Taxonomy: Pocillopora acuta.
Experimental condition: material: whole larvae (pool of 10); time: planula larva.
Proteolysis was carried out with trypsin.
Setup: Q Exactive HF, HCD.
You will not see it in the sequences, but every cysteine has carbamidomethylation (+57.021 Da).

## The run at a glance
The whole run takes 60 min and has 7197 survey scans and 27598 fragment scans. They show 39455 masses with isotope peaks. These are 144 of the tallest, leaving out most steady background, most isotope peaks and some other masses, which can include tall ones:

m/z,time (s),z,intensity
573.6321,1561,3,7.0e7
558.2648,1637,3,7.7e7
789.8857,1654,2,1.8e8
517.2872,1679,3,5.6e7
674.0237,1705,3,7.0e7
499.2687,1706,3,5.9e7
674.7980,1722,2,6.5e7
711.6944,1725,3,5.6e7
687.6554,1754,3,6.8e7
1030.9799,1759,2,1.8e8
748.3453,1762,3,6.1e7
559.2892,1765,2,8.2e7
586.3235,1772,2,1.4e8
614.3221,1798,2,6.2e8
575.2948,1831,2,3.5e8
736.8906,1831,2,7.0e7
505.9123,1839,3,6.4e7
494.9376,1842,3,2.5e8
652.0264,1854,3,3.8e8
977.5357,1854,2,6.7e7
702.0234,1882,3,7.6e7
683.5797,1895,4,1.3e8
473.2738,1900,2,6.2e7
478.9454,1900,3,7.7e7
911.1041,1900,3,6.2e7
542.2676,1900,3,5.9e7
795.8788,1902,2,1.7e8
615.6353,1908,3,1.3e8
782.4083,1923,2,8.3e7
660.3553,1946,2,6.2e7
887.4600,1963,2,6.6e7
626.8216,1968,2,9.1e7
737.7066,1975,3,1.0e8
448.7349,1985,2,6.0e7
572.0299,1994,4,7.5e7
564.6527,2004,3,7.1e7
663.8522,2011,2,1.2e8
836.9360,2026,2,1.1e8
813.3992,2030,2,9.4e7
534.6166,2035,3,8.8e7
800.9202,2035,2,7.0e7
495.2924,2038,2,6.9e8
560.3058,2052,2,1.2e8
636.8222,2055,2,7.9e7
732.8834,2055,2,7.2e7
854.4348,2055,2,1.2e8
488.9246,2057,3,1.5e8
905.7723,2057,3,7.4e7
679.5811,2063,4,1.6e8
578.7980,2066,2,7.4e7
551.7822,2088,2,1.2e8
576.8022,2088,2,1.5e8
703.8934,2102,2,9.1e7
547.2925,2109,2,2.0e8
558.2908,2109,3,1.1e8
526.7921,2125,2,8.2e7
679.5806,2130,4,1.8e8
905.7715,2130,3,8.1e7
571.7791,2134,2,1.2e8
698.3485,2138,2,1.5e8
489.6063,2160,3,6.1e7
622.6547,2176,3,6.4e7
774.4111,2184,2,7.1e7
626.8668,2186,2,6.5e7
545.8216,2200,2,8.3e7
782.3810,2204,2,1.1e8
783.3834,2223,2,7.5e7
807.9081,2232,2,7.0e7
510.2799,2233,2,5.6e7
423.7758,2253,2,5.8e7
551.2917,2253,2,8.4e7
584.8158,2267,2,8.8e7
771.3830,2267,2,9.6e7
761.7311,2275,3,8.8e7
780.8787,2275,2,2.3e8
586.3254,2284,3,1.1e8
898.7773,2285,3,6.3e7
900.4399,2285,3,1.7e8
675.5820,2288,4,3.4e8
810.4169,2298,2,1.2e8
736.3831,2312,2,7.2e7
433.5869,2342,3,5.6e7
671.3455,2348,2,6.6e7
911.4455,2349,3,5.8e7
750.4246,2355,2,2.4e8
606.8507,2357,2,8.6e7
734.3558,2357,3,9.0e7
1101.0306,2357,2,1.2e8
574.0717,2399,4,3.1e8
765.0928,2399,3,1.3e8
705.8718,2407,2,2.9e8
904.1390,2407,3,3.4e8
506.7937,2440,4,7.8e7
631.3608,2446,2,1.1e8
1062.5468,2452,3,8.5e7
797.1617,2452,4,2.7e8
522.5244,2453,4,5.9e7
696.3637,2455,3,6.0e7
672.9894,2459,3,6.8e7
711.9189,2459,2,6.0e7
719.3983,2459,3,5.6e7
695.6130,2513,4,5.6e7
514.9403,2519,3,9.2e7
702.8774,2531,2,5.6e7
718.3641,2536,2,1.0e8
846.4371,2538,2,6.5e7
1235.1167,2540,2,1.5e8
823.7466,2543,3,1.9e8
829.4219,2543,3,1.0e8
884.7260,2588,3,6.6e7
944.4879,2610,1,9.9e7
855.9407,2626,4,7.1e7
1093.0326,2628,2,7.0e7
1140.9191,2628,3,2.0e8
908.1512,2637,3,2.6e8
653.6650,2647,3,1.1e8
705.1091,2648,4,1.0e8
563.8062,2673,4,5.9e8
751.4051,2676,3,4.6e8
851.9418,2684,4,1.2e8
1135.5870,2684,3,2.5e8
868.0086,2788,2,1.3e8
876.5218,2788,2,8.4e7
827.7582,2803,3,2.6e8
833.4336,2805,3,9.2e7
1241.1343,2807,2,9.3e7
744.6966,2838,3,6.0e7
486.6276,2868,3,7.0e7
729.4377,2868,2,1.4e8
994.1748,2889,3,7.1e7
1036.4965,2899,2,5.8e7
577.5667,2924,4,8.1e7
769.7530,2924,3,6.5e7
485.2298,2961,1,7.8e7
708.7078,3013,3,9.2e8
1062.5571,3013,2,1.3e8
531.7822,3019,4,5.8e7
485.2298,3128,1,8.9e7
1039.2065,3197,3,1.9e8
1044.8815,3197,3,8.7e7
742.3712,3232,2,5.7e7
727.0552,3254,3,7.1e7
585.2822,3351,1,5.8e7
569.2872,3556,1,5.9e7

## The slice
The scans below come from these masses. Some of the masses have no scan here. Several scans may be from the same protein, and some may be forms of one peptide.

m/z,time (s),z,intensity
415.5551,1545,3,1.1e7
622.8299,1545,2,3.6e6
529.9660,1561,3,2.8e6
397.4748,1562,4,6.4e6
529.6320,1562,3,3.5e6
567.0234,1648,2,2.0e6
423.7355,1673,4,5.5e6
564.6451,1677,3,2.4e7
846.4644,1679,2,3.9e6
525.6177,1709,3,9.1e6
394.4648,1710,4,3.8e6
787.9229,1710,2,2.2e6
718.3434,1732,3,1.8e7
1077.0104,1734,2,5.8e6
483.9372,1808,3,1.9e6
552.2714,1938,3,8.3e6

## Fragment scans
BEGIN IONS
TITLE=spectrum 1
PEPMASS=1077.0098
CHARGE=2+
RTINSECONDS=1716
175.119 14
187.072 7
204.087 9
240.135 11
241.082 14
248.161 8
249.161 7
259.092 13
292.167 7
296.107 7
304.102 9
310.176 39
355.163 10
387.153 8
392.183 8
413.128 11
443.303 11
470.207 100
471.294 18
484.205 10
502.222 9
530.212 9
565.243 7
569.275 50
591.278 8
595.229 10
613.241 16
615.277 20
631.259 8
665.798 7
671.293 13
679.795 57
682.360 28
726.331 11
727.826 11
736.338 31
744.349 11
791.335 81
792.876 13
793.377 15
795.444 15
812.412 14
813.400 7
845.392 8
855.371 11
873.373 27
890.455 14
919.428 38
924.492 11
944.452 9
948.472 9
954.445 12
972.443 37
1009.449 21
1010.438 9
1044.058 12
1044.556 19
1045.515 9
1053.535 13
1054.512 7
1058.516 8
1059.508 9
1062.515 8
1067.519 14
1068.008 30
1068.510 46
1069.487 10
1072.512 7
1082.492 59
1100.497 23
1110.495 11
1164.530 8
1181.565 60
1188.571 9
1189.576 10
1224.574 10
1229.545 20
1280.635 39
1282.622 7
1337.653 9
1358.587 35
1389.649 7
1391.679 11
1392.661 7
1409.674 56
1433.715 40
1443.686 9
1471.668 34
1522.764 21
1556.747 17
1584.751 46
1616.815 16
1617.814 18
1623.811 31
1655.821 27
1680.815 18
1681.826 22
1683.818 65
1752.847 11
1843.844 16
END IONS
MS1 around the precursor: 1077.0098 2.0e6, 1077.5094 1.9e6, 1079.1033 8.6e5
Best match: SQERENEVQEELLVCYK
Posterior probability: 99%
Peak annotations:
ion	m/z
y2	310.176
y3	470.207
y4	569.275
y5	682.360
y6	795.444
y7	924.492
y8	1053.535
b7	873.373
b8	972.443
b9	1100.497
b10	1229.545
b10++	615.277
b11	1358.587
b11++	679.795
b12	1471.668
b12++	736.338
b13	1584.751
b13++	792.876
b14	1683.818
b15	1843.844
y2-H2O	292.167
y11-H2O	1391.679
y11-NH3	1392.661
b7-H2O	855.371
b9-H2O	1082.492
b11-NH3++	671.293
b12-NH3++	727.826
a13	1556.747
a14	1655.821
parent-H2O++	1068.008
parent-NH3++	1068.510
internal EE-H2O	241.082
internal EE	259.092
internal QEE	387.153
b13++ M+1	793.377

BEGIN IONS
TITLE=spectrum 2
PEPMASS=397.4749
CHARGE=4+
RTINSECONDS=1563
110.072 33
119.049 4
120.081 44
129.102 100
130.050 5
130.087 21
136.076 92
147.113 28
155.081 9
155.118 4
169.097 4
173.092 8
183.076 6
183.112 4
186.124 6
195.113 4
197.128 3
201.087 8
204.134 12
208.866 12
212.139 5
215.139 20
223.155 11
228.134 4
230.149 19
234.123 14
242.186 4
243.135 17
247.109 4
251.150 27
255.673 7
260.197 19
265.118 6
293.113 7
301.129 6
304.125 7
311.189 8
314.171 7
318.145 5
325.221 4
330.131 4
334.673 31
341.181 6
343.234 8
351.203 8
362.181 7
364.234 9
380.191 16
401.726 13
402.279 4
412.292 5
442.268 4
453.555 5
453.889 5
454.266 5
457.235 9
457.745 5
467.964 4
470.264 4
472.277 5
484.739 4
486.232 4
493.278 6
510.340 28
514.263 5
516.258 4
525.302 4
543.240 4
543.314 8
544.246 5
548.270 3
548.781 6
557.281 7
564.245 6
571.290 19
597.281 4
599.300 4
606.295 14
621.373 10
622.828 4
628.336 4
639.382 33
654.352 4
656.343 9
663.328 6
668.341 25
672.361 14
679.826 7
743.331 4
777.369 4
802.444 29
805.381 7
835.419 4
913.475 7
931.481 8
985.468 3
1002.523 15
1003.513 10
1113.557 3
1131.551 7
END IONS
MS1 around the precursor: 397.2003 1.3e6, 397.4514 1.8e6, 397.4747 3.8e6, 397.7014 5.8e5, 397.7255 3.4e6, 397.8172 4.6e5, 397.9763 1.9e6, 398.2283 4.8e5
Best match: ITKIEAEYEIHIK
Posterior probability: 99%
Peak annotations:
ion	m/z
y1	147.113
y2	260.197
y4	510.340
y4++	255.673
y5	639.382
y6	802.444
y6++	401.726
y7	931.481
y8	1002.523
y10++	622.828
b2	215.139
b3	343.234
y1-H2O	129.102
y1-NH3	130.087
y2-H2O	242.186
y5-H2O	621.373
y5-H2O++	311.189
y7-H2O	913.475
y9-H2O	1113.557
y9-H2O++	557.281
b2-H2O	197.128
b3-H2O	325.221
internal IEA	314.171
internal EAE	330.131
internal EIH-H2O	362.181
internal IHI	364.234
internal EIH	380.191
internal KIEA	442.268
internal TKIE	472.277
internal EIHI	493.278
Imm-H	110.072
Imm-Y	136.076
Likely interfering peptide: INFDKYHPGYFGK [z=4] - y2 204.134, b2 228.134, y3 351.203, y4 514.263, y5 571.290, y6 668.341

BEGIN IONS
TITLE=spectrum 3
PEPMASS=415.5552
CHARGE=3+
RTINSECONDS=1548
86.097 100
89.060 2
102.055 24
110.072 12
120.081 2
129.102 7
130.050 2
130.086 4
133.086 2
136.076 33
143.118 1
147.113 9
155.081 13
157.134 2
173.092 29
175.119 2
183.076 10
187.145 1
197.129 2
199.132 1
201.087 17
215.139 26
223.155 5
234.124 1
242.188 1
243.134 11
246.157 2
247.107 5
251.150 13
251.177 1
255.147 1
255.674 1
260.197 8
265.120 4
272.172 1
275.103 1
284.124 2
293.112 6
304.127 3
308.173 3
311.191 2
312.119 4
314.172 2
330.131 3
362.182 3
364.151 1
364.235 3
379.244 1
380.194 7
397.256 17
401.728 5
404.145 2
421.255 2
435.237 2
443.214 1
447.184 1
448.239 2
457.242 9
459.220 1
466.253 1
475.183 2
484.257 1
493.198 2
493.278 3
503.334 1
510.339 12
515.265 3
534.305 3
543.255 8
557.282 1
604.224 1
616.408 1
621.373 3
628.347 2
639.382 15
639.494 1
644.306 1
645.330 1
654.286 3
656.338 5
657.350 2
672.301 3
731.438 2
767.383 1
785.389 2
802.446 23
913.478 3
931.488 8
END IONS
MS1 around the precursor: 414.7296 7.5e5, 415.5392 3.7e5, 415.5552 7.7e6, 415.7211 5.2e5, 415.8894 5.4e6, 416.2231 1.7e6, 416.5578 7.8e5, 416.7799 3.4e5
Compared with scan 2, this peptide measures about 342.23 Da lighter. Shared peaks include scan 2's y1, y2, y4, y4++, y5, y6, y6++ and y7.
Best match: IEAEYEIHIK
Posterior probability: 99%
Peak annotations:
ion	m/z
y1	147.113
y2	260.197
y3	397.256
y3++	199.132
y4	510.339
y4++	255.674
y5	639.382
y6	802.446
y6++	401.728
y7	931.488
y7++	466.253
b2	243.134
b3	314.172
b4	443.214
y1-H2O	129.102
y1-NH3	130.086
y2-H2O	242.188
y3-H2O	379.244
y5-H2O	621.373
y5-H2O++	311.191
y7-H2O	913.478
y7-H2O++	457.242
y9-H2O++	557.282
a2	215.139
internal EA-CO	173.092
internal EA-H2O	183.076
internal EA	201.087
internal IH-CO	223.155
internal IH	251.150
internal EY-CO	265.120
internal EY-H2O	275.103
internal EY	293.112
internal EAE-H2O	312.119
internal EAE	330.131
internal EIH-H2O	362.182
internal AEY	364.151
internal IHI	364.235
internal EIH	380.194
internal EIHI	493.278
internal YEIH	543.255
Imm-L/I	86.097
Imm-E	102.055
Imm-H	110.072
Imm-Y	136.076

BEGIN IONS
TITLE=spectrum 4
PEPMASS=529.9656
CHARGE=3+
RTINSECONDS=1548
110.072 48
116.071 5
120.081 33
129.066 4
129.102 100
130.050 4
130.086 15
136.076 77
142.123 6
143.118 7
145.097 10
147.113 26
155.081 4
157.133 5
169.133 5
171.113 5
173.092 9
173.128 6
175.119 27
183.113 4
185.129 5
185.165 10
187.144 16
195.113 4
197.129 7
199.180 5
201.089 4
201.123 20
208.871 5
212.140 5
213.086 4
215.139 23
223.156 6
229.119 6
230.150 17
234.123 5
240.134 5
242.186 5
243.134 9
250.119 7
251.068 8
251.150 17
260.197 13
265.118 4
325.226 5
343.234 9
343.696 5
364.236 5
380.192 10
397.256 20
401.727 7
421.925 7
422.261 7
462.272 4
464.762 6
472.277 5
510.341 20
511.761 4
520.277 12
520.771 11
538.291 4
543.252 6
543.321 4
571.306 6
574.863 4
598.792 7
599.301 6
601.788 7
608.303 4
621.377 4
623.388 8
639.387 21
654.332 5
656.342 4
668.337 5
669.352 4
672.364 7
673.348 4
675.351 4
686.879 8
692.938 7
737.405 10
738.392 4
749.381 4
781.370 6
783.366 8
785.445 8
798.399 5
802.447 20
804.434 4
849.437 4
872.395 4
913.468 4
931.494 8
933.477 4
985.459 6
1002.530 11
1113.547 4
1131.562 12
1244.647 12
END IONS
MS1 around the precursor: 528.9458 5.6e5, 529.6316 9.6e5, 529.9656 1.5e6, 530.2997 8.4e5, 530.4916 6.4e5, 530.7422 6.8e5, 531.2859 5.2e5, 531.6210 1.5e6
Best match: ITKIEAEYEIHIK with an M+1 precursor
Posterior probability: 99%
Peak annotations:
ion	m/z
y1	147.113
y2	260.197
y3	397.256
y4	510.341
y5	639.387
y6	802.447
y6++	401.727
y7	931.494
y8	1002.530
y9	1131.562
y10	1244.647
y11++	686.879
y12++	737.405
b2	215.139
b3	343.234
b7	785.445
y1-H2O	129.102
y1-NH3	130.086
y2-H2O	242.186
y5-H2O	621.377
y7-H2O	913.468
y9-H2O	1113.547
b2-H2O	197.129
b3-H2O	325.226
a2	187.144
internal EA-CO	173.092
internal EA	201.089
internal TK-H2O	212.140
internal IH-CO	223.156
internal TK	230.150
internal IE	243.134
internal IH	251.150
internal IHI	364.236
internal EIH	380.192
internal TKIE	472.277
Imm-H	110.072
Imm-Y	136.076

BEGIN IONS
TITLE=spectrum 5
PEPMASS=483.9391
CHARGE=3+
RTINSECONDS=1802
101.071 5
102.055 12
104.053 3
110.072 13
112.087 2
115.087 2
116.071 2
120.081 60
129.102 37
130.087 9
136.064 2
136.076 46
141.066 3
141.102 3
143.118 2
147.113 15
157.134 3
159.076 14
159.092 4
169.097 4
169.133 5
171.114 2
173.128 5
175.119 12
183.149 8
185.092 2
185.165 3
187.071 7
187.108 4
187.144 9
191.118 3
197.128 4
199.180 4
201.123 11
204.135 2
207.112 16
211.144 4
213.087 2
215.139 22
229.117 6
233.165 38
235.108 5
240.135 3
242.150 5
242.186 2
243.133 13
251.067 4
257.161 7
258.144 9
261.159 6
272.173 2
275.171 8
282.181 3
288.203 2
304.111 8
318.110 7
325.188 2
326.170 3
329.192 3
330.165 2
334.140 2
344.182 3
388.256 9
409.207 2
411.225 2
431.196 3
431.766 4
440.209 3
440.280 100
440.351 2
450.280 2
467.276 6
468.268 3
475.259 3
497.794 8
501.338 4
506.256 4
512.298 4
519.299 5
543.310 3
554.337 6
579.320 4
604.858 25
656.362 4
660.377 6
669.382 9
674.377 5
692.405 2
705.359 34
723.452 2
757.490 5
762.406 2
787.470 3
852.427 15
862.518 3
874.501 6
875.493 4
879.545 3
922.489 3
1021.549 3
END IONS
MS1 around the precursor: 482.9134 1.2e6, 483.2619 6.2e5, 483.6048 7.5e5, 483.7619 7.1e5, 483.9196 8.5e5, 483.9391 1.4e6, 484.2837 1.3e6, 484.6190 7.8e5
Best match: DALKVEYEIIQK with an M+1 precursor
Posterior probability: 98%
Peak annotations:
ion	m/z
y1	147.113
y2	275.171
y3	388.256
y4	501.338
y7	922.489
y8	1021.549
b2	187.071
b6	656.362
y1-H2O	129.102
y1-NH3	130.087
y2-H2O	257.161
y2-NH3	258.144
b4-NH3	411.225
a2	159.076
Imm-Q	101.071
Imm-E	102.055
Imm-Y	136.076

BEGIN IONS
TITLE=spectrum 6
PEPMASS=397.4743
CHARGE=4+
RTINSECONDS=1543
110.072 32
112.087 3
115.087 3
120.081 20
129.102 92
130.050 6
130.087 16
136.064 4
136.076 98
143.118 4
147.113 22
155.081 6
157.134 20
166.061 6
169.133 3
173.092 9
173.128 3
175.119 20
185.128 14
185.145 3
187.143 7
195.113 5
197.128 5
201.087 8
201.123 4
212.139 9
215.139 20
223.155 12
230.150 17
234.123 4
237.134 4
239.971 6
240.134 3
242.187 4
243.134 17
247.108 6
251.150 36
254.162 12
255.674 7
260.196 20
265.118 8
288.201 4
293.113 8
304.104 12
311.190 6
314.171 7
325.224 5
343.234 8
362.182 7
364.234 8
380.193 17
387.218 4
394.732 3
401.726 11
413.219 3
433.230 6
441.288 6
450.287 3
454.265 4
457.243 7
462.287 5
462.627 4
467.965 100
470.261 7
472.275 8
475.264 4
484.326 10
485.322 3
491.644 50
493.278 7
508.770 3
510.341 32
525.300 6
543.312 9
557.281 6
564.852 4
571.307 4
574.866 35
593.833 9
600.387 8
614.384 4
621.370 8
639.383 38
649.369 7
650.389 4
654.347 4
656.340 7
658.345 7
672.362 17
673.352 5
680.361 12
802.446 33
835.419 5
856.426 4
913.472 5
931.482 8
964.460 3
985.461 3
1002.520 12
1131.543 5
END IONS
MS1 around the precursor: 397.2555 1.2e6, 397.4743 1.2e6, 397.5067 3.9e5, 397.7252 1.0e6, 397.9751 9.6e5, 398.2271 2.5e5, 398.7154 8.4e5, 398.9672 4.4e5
The same precursor as scan 2 and at about the same time. The peaks in common include that scan's y2, y4, y4++, y5, y6, y6++, y7 and y8.
Best match: ITKIEAEYEIHIK
Posterior probability: 98%
Peak annotations:
ion	m/z
y1	147.113
y2	260.196
y4	510.341
y4++	255.674
y5	639.383
y6	802.446
y6++	401.726
y7	931.482
y8	1002.520
b2	215.139
b3	343.234
y1-H2O	129.102
y1-NH3	130.087
y2-H2O	242.187
y5-H2O	621.370
y5-H2O++	311.190
y7-H2O	913.472
y7-H2O++	457.243
y9-H2O++	557.281
b2-H2O	197.128
b3-H2O	325.224
a2	187.143
internal IEA	314.171
internal EIH-H2O	362.182
internal IHI	364.234
internal EIH	380.193
internal TKIE	472.275
internal EIHI	493.278
Imm-H	110.072
Imm-Y	136.076

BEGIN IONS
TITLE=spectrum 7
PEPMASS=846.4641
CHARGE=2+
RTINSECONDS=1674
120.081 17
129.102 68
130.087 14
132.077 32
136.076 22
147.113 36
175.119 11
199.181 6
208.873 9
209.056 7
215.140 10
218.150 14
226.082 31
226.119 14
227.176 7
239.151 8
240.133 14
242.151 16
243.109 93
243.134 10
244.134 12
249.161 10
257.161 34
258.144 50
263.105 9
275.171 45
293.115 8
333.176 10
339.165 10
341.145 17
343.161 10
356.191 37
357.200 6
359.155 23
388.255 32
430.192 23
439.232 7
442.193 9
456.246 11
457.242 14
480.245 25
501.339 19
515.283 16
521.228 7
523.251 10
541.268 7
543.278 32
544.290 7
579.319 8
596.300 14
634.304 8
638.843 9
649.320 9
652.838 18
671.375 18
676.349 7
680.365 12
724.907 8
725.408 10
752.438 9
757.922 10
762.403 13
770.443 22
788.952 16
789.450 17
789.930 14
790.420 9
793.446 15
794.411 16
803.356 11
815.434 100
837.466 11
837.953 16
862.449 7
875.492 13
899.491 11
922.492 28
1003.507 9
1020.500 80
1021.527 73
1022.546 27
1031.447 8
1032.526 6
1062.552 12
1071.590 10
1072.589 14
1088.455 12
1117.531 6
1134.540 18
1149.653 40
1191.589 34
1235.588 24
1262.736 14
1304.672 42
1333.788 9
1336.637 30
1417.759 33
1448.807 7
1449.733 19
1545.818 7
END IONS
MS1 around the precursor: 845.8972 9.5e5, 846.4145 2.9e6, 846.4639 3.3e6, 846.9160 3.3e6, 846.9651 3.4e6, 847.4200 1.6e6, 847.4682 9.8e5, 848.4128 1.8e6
Best match: DKDALKVEYEIIQK
Posterior probability: 99%
Peak annotations:
ion	m/z
y1	147.113
y2	275.171
y3	388.255
y4	501.339
y6	793.446
y7	922.492
y9	1149.653
y10	1262.736
y11	1333.788
y12	1448.807
y12++	724.907
y13++	788.952
b3	359.155
b4	430.192
b5	543.278
b6	671.375
b7	770.443
b8	899.491
b9	1062.552
b10	1191.589
b10++	596.300
b11	1304.672
b11++	652.838
b12	1417.759
b13	1545.818
y1-H2O	129.102
y1-NH3	130.087
y2-H2O	257.161
y2-NH3	258.144
b2-H2O	226.119
b3-H2O	341.145
b7-H2O	752.438
a5	515.283
parent-H2O++	837.466
parent-NH3++	837.953
internal VEYE	521.228
Imm-Y	136.076
y12++ M+1	725.408
y13++ M+1	789.450
Likely interfering peptide: NQLTTNPENTVFDAK [z=2] - y2 218.150, b2 243.109, y3 333.176, b3 356.191, b4 457.242, y4 480.245, y6 680.365, y7 794.411, y9 1020.500, y10 1134.540, y11 1235.588, y12 1336.637, y13 1449.733

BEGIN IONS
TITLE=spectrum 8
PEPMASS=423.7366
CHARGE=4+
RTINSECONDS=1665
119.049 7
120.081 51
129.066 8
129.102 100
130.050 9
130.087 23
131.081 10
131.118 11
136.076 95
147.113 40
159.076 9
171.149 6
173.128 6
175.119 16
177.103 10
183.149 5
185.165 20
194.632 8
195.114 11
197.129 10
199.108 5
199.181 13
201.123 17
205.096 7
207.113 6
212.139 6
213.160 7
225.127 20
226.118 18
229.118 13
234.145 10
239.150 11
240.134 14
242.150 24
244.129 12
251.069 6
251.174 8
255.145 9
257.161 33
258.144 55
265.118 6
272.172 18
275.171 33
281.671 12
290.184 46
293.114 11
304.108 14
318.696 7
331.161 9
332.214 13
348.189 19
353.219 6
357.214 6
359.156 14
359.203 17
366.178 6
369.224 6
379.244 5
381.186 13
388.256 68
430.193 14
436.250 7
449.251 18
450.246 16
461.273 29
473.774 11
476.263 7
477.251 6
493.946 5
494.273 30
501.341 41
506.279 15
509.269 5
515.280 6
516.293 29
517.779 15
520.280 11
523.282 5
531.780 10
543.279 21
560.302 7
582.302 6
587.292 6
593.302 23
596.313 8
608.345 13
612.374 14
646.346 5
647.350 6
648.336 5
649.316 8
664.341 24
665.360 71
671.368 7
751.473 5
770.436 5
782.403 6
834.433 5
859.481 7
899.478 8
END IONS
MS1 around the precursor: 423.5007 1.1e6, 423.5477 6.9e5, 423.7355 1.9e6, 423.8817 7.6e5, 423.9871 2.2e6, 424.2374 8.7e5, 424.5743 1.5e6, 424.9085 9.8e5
Same neutral mass as scan 7, at another charge and at about the same time. The peaks in common include that scan's b5, b6, b7, b8, y1, y2, y3 and y4.
Best match: DKDALKVEYEIIQK
Posterior probability: 99%
Peak annotations:
ion	m/z
y1	147.113
y2	275.171
y3	388.256
y3++	194.632
y4	501.341
y4++	251.174
b2	244.129
b3	359.156
b4	430.193
b5	543.279
b6	671.368
b7	770.436
b8	899.478
b8++	450.246
b9++	531.780
y1-H2O	129.102
y1-NH3	130.087
y2-H2O	257.161
y2-NH3	258.144
y5-H2O	612.374
b2-H2O	226.118
b10-H2O++	587.292
a3	331.161
a5	515.280
internal KVE	357.214
internal KVEY	520.280
Imm-Y	136.076
Likely interfering peptide: KHDLIGFLNSK [z=3] - y2 234.145, y3 348.189, b3 381.186, y4 461.273, b4 494.273, y5 608.345, y6 665.360

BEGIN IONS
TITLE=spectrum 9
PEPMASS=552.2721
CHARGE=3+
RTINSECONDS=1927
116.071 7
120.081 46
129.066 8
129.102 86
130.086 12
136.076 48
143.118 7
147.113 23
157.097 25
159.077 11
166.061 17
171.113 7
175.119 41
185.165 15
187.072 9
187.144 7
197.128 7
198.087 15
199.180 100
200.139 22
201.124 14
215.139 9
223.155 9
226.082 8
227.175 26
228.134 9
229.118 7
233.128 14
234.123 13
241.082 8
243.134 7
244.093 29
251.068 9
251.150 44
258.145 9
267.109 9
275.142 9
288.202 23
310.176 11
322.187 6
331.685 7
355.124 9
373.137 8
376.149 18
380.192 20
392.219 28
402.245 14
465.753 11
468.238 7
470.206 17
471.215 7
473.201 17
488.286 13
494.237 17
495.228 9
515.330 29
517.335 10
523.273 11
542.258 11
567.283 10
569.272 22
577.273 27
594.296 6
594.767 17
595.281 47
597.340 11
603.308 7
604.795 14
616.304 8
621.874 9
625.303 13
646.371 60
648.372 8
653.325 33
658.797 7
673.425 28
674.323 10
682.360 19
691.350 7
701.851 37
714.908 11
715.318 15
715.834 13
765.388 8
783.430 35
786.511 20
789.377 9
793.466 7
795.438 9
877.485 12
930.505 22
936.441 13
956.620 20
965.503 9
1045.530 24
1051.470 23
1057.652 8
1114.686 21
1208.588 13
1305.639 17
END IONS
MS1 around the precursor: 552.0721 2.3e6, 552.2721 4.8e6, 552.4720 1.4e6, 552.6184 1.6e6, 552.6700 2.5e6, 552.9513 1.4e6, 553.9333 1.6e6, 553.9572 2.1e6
Best match: ENEVQEELLVCYK with an M+2 precursor
Posterior probability: 90%
Peak annotations:
ion	m/z
y1	147.113
y2	310.176
y3	470.206
y4	569.272
y5	682.360
y6	795.438
b2	244.093
b3	373.137
y1-H2O	129.102
y1-NH3	130.086
b2-H2O	226.082
b3-H2O	355.124
Imm-Y	136.076

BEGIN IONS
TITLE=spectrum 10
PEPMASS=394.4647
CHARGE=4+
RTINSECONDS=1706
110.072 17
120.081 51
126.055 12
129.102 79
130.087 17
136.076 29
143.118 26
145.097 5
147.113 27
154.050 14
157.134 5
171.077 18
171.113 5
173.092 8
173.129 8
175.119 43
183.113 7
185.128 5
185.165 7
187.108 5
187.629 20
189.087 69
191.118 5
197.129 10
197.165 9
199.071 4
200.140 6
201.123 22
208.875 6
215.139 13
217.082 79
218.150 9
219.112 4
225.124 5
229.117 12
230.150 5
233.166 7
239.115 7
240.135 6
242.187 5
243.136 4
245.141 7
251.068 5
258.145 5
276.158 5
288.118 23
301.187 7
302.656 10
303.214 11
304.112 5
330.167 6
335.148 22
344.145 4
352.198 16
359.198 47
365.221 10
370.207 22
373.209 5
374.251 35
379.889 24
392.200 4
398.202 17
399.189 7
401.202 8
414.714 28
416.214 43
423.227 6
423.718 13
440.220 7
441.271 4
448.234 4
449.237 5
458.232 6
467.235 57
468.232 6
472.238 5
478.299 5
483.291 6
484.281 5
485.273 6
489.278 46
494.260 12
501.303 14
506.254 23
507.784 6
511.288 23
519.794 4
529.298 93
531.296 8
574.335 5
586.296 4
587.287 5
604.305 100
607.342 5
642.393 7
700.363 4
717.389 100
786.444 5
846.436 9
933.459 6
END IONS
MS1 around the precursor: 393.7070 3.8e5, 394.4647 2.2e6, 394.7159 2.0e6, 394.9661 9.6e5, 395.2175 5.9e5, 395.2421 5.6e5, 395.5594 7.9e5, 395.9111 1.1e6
Best match: KTADLLSELDDAKR
Posterior probability: 99%
Peak annotations:
ion	m/z
y1	175.119
y2	303.214
y3	374.251
y3++	187.629
y4	489.278
y4++	245.141
y5	604.305
y5++	302.656
y6	717.389
y6++	359.198
y7	846.436
y7++	423.718
y8	933.459
y8++	467.235
y12+++	449.237
b2	230.150
b3	301.187
b4	416.214
b5	529.298
y5-H2O	586.296
y6-NH3	700.363
y7-H2O++	414.714
y8-H2O++	458.232
b4-H2O	398.202
b4-NH3	399.189
b5-H2O	511.288
a5	501.303
internal TA-CO	145.097
internal TA	173.092
internal LS-CO	173.129
internal LS-H2O	183.113
internal SE-CO	189.087
internal SE-H2O	199.071
internal AK	200.140
internal LS	201.123
internal EL-CO	215.139
internal SE	217.082
internal EL-H2O	225.124
internal DL	229.117
internal EL	243.136
internal TAD	288.118
internal LSE	330.167
internal LDD	344.145
internal TADL	401.202

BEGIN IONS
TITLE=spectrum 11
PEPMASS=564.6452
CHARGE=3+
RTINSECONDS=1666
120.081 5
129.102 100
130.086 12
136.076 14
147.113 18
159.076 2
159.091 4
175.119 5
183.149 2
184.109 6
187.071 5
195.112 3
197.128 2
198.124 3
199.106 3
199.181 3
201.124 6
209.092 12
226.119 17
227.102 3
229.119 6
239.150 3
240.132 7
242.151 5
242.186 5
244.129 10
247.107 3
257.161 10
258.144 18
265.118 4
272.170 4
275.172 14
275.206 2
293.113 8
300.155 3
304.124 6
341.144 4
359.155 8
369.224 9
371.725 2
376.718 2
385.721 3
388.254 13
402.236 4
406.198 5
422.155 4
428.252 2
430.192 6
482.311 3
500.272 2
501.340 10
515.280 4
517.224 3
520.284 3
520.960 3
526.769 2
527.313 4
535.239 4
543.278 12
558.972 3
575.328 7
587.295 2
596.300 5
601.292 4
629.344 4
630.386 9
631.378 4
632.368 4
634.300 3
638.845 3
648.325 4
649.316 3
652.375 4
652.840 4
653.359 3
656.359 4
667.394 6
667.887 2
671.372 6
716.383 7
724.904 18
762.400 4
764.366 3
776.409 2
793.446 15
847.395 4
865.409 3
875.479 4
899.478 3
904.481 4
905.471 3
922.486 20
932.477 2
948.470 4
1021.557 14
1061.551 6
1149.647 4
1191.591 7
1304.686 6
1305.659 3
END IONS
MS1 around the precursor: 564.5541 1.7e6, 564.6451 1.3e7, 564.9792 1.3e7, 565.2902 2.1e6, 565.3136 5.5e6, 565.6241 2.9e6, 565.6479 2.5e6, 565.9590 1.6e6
Same neutral mass as scan 7, in a different charge state and at about the same time. Shared peaks include scan 7's y1, y2, y3, y4, y6, y7, y9 and y12++.
Best match: DKDALKVEYEIIQK
Posterior probability: 99%
Peak annotations:
ion	m/z
y1	147.113
y2	275.172
y3	388.254
y4	501.340
y5	630.386
y6	793.446
y7	922.486
y8	1021.557
y9	1149.647
y9++	575.328
y11++	667.394
y12++	724.904
b2	244.129
b3	359.155
b4	430.192
b5	543.278
b6	671.372
b7++	385.721
b8	899.478
b10	1191.591
b10++	596.300
b11	1304.686
b11++	652.840
y1-H2O	129.102
y1-NH3	130.086
y2-H2O	257.161
y2-NH3	258.144
y6-NH3	776.409
y7-H2O	904.481
y7-NH3	905.471
y12-NH3++	716.383
b2-H2O	226.119
b2-NH3	227.102
b3-H2O	341.144
b6-H2O	653.359
b7-H2O++	376.718
b10-H2O++	587.295
a5	515.280
parent-NH3+++	558.972
internal DA-CO	159.076
internal DA	187.071
internal VE-CO	201.124
internal VE	229.119
internal IQ	242.151
internal LK	242.186
internal EY-CO	265.118
internal EY	293.113
internal DAL	300.155
internal YEI	406.198
internal EYE	422.155
internal KDAL	428.252
internal EYEI	535.239
Imm-Y	136.076

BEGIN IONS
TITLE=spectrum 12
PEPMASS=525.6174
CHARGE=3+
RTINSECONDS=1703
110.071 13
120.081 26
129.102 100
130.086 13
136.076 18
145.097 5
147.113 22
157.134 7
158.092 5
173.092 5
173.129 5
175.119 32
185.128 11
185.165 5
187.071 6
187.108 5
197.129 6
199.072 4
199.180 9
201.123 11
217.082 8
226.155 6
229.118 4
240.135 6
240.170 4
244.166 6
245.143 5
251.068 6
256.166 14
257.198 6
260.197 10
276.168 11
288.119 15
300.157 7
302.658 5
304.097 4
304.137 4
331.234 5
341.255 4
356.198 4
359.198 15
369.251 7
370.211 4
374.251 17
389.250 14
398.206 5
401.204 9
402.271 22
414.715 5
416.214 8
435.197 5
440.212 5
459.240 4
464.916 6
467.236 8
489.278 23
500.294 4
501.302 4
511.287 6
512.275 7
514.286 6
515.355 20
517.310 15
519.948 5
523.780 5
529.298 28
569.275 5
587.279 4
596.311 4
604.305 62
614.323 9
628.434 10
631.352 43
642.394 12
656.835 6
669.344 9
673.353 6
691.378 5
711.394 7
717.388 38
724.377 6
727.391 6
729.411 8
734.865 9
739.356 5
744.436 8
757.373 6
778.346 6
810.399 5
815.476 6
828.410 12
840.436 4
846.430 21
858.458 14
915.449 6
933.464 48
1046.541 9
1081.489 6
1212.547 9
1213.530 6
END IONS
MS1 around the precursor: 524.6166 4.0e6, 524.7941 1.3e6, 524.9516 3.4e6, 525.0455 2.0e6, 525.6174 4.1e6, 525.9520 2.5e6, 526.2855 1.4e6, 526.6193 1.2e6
The same neutral mass as scan 10, at another charge and at about the same time. The peaks in common include scan 10's y4++, y5, y5++, y6, y6++, y7, y8 and y8++.
Best match: KTADLLSELDDAKR
Posterior probability: 99%
Peak annotations:
ion	m/z
y1	175.119
y3	374.251
y4	489.278
y4++	245.143
y5	604.305
y5++	302.658
y6	717.388
y6++	359.198
y7	846.430
y8	933.464
y8++	467.236
y9	1046.541
y9++	523.780
y12++	673.353
b4	416.214
b5	529.298
b7	729.411
b8	858.458
y1-NH3	158.092
y5-NH3	587.279
y7-H2O++	414.715
y8-H2O	915.449
b4-H2O	398.206
b5-H2O	511.287
b5-NH3	512.275
a5	501.302
internal TAD	288.119
internal ADL	300.157
internal TADL	401.204

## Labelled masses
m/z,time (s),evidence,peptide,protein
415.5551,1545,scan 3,IEAEYEIHIK,Uncharacterized protein (A0A3M6T619)
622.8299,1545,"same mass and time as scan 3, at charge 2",IEAEYEIHIK,Uncharacterized protein (A0A3M6T619)
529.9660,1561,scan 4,ITKIEAEYEIHIK with an M+1 precursor,Uncharacterized protein (A0A3M6T619)
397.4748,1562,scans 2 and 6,ITKIEAEYEIHIK,Uncharacterized protein (A0A3M6T619)
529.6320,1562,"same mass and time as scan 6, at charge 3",ITKIEAEYEIHIK,Uncharacterized protein (A0A3M6T619)
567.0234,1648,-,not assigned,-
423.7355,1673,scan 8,DKDALKVEYEIIQK,Uncharacterized protein (A0A3M6T619)
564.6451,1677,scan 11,DKDALKVEYEIIQK,Uncharacterized protein (A0A3M6T619)
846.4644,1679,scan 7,DKDALKVEYEIIQK,Uncharacterized protein (A0A3M6T619)
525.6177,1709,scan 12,KTADLLSELDDAKR,Uncharacterized protein (A0A3M6T619)
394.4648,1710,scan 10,KTADLLSELDDAKR,Uncharacterized protein (A0A3M6T619)
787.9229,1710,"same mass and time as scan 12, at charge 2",KTADLLSELDDAKR,Uncharacterized protein (A0A3M6T619)
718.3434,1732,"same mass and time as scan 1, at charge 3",SQERENEVQEELLVCYK,Uncharacterized protein (A0A3M6T619)
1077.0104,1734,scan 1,SQERENEVQEELLVCYK,Uncharacterized protein (A0A3M6T619)
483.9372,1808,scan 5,DALKVEYEIIQK with an M+1 precursor,Uncharacterized protein (A0A3M6T619)
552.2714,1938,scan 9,ENEVQEELLVCYK with an M+2 precursor,Uncharacterized protein (A0A3M6T619)

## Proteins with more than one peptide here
- Scans 1, 2, 3, 4, 5, 6, 7, 8, 9, 10, 11 and 12: 7 peptides of Uncharacterized protein (pdam_00001018, A0A3M6T619, Pocillopora damicornis). These scans cover residues 2464-2491, 2493-2505 and 2526-2542 of its 2782 residues.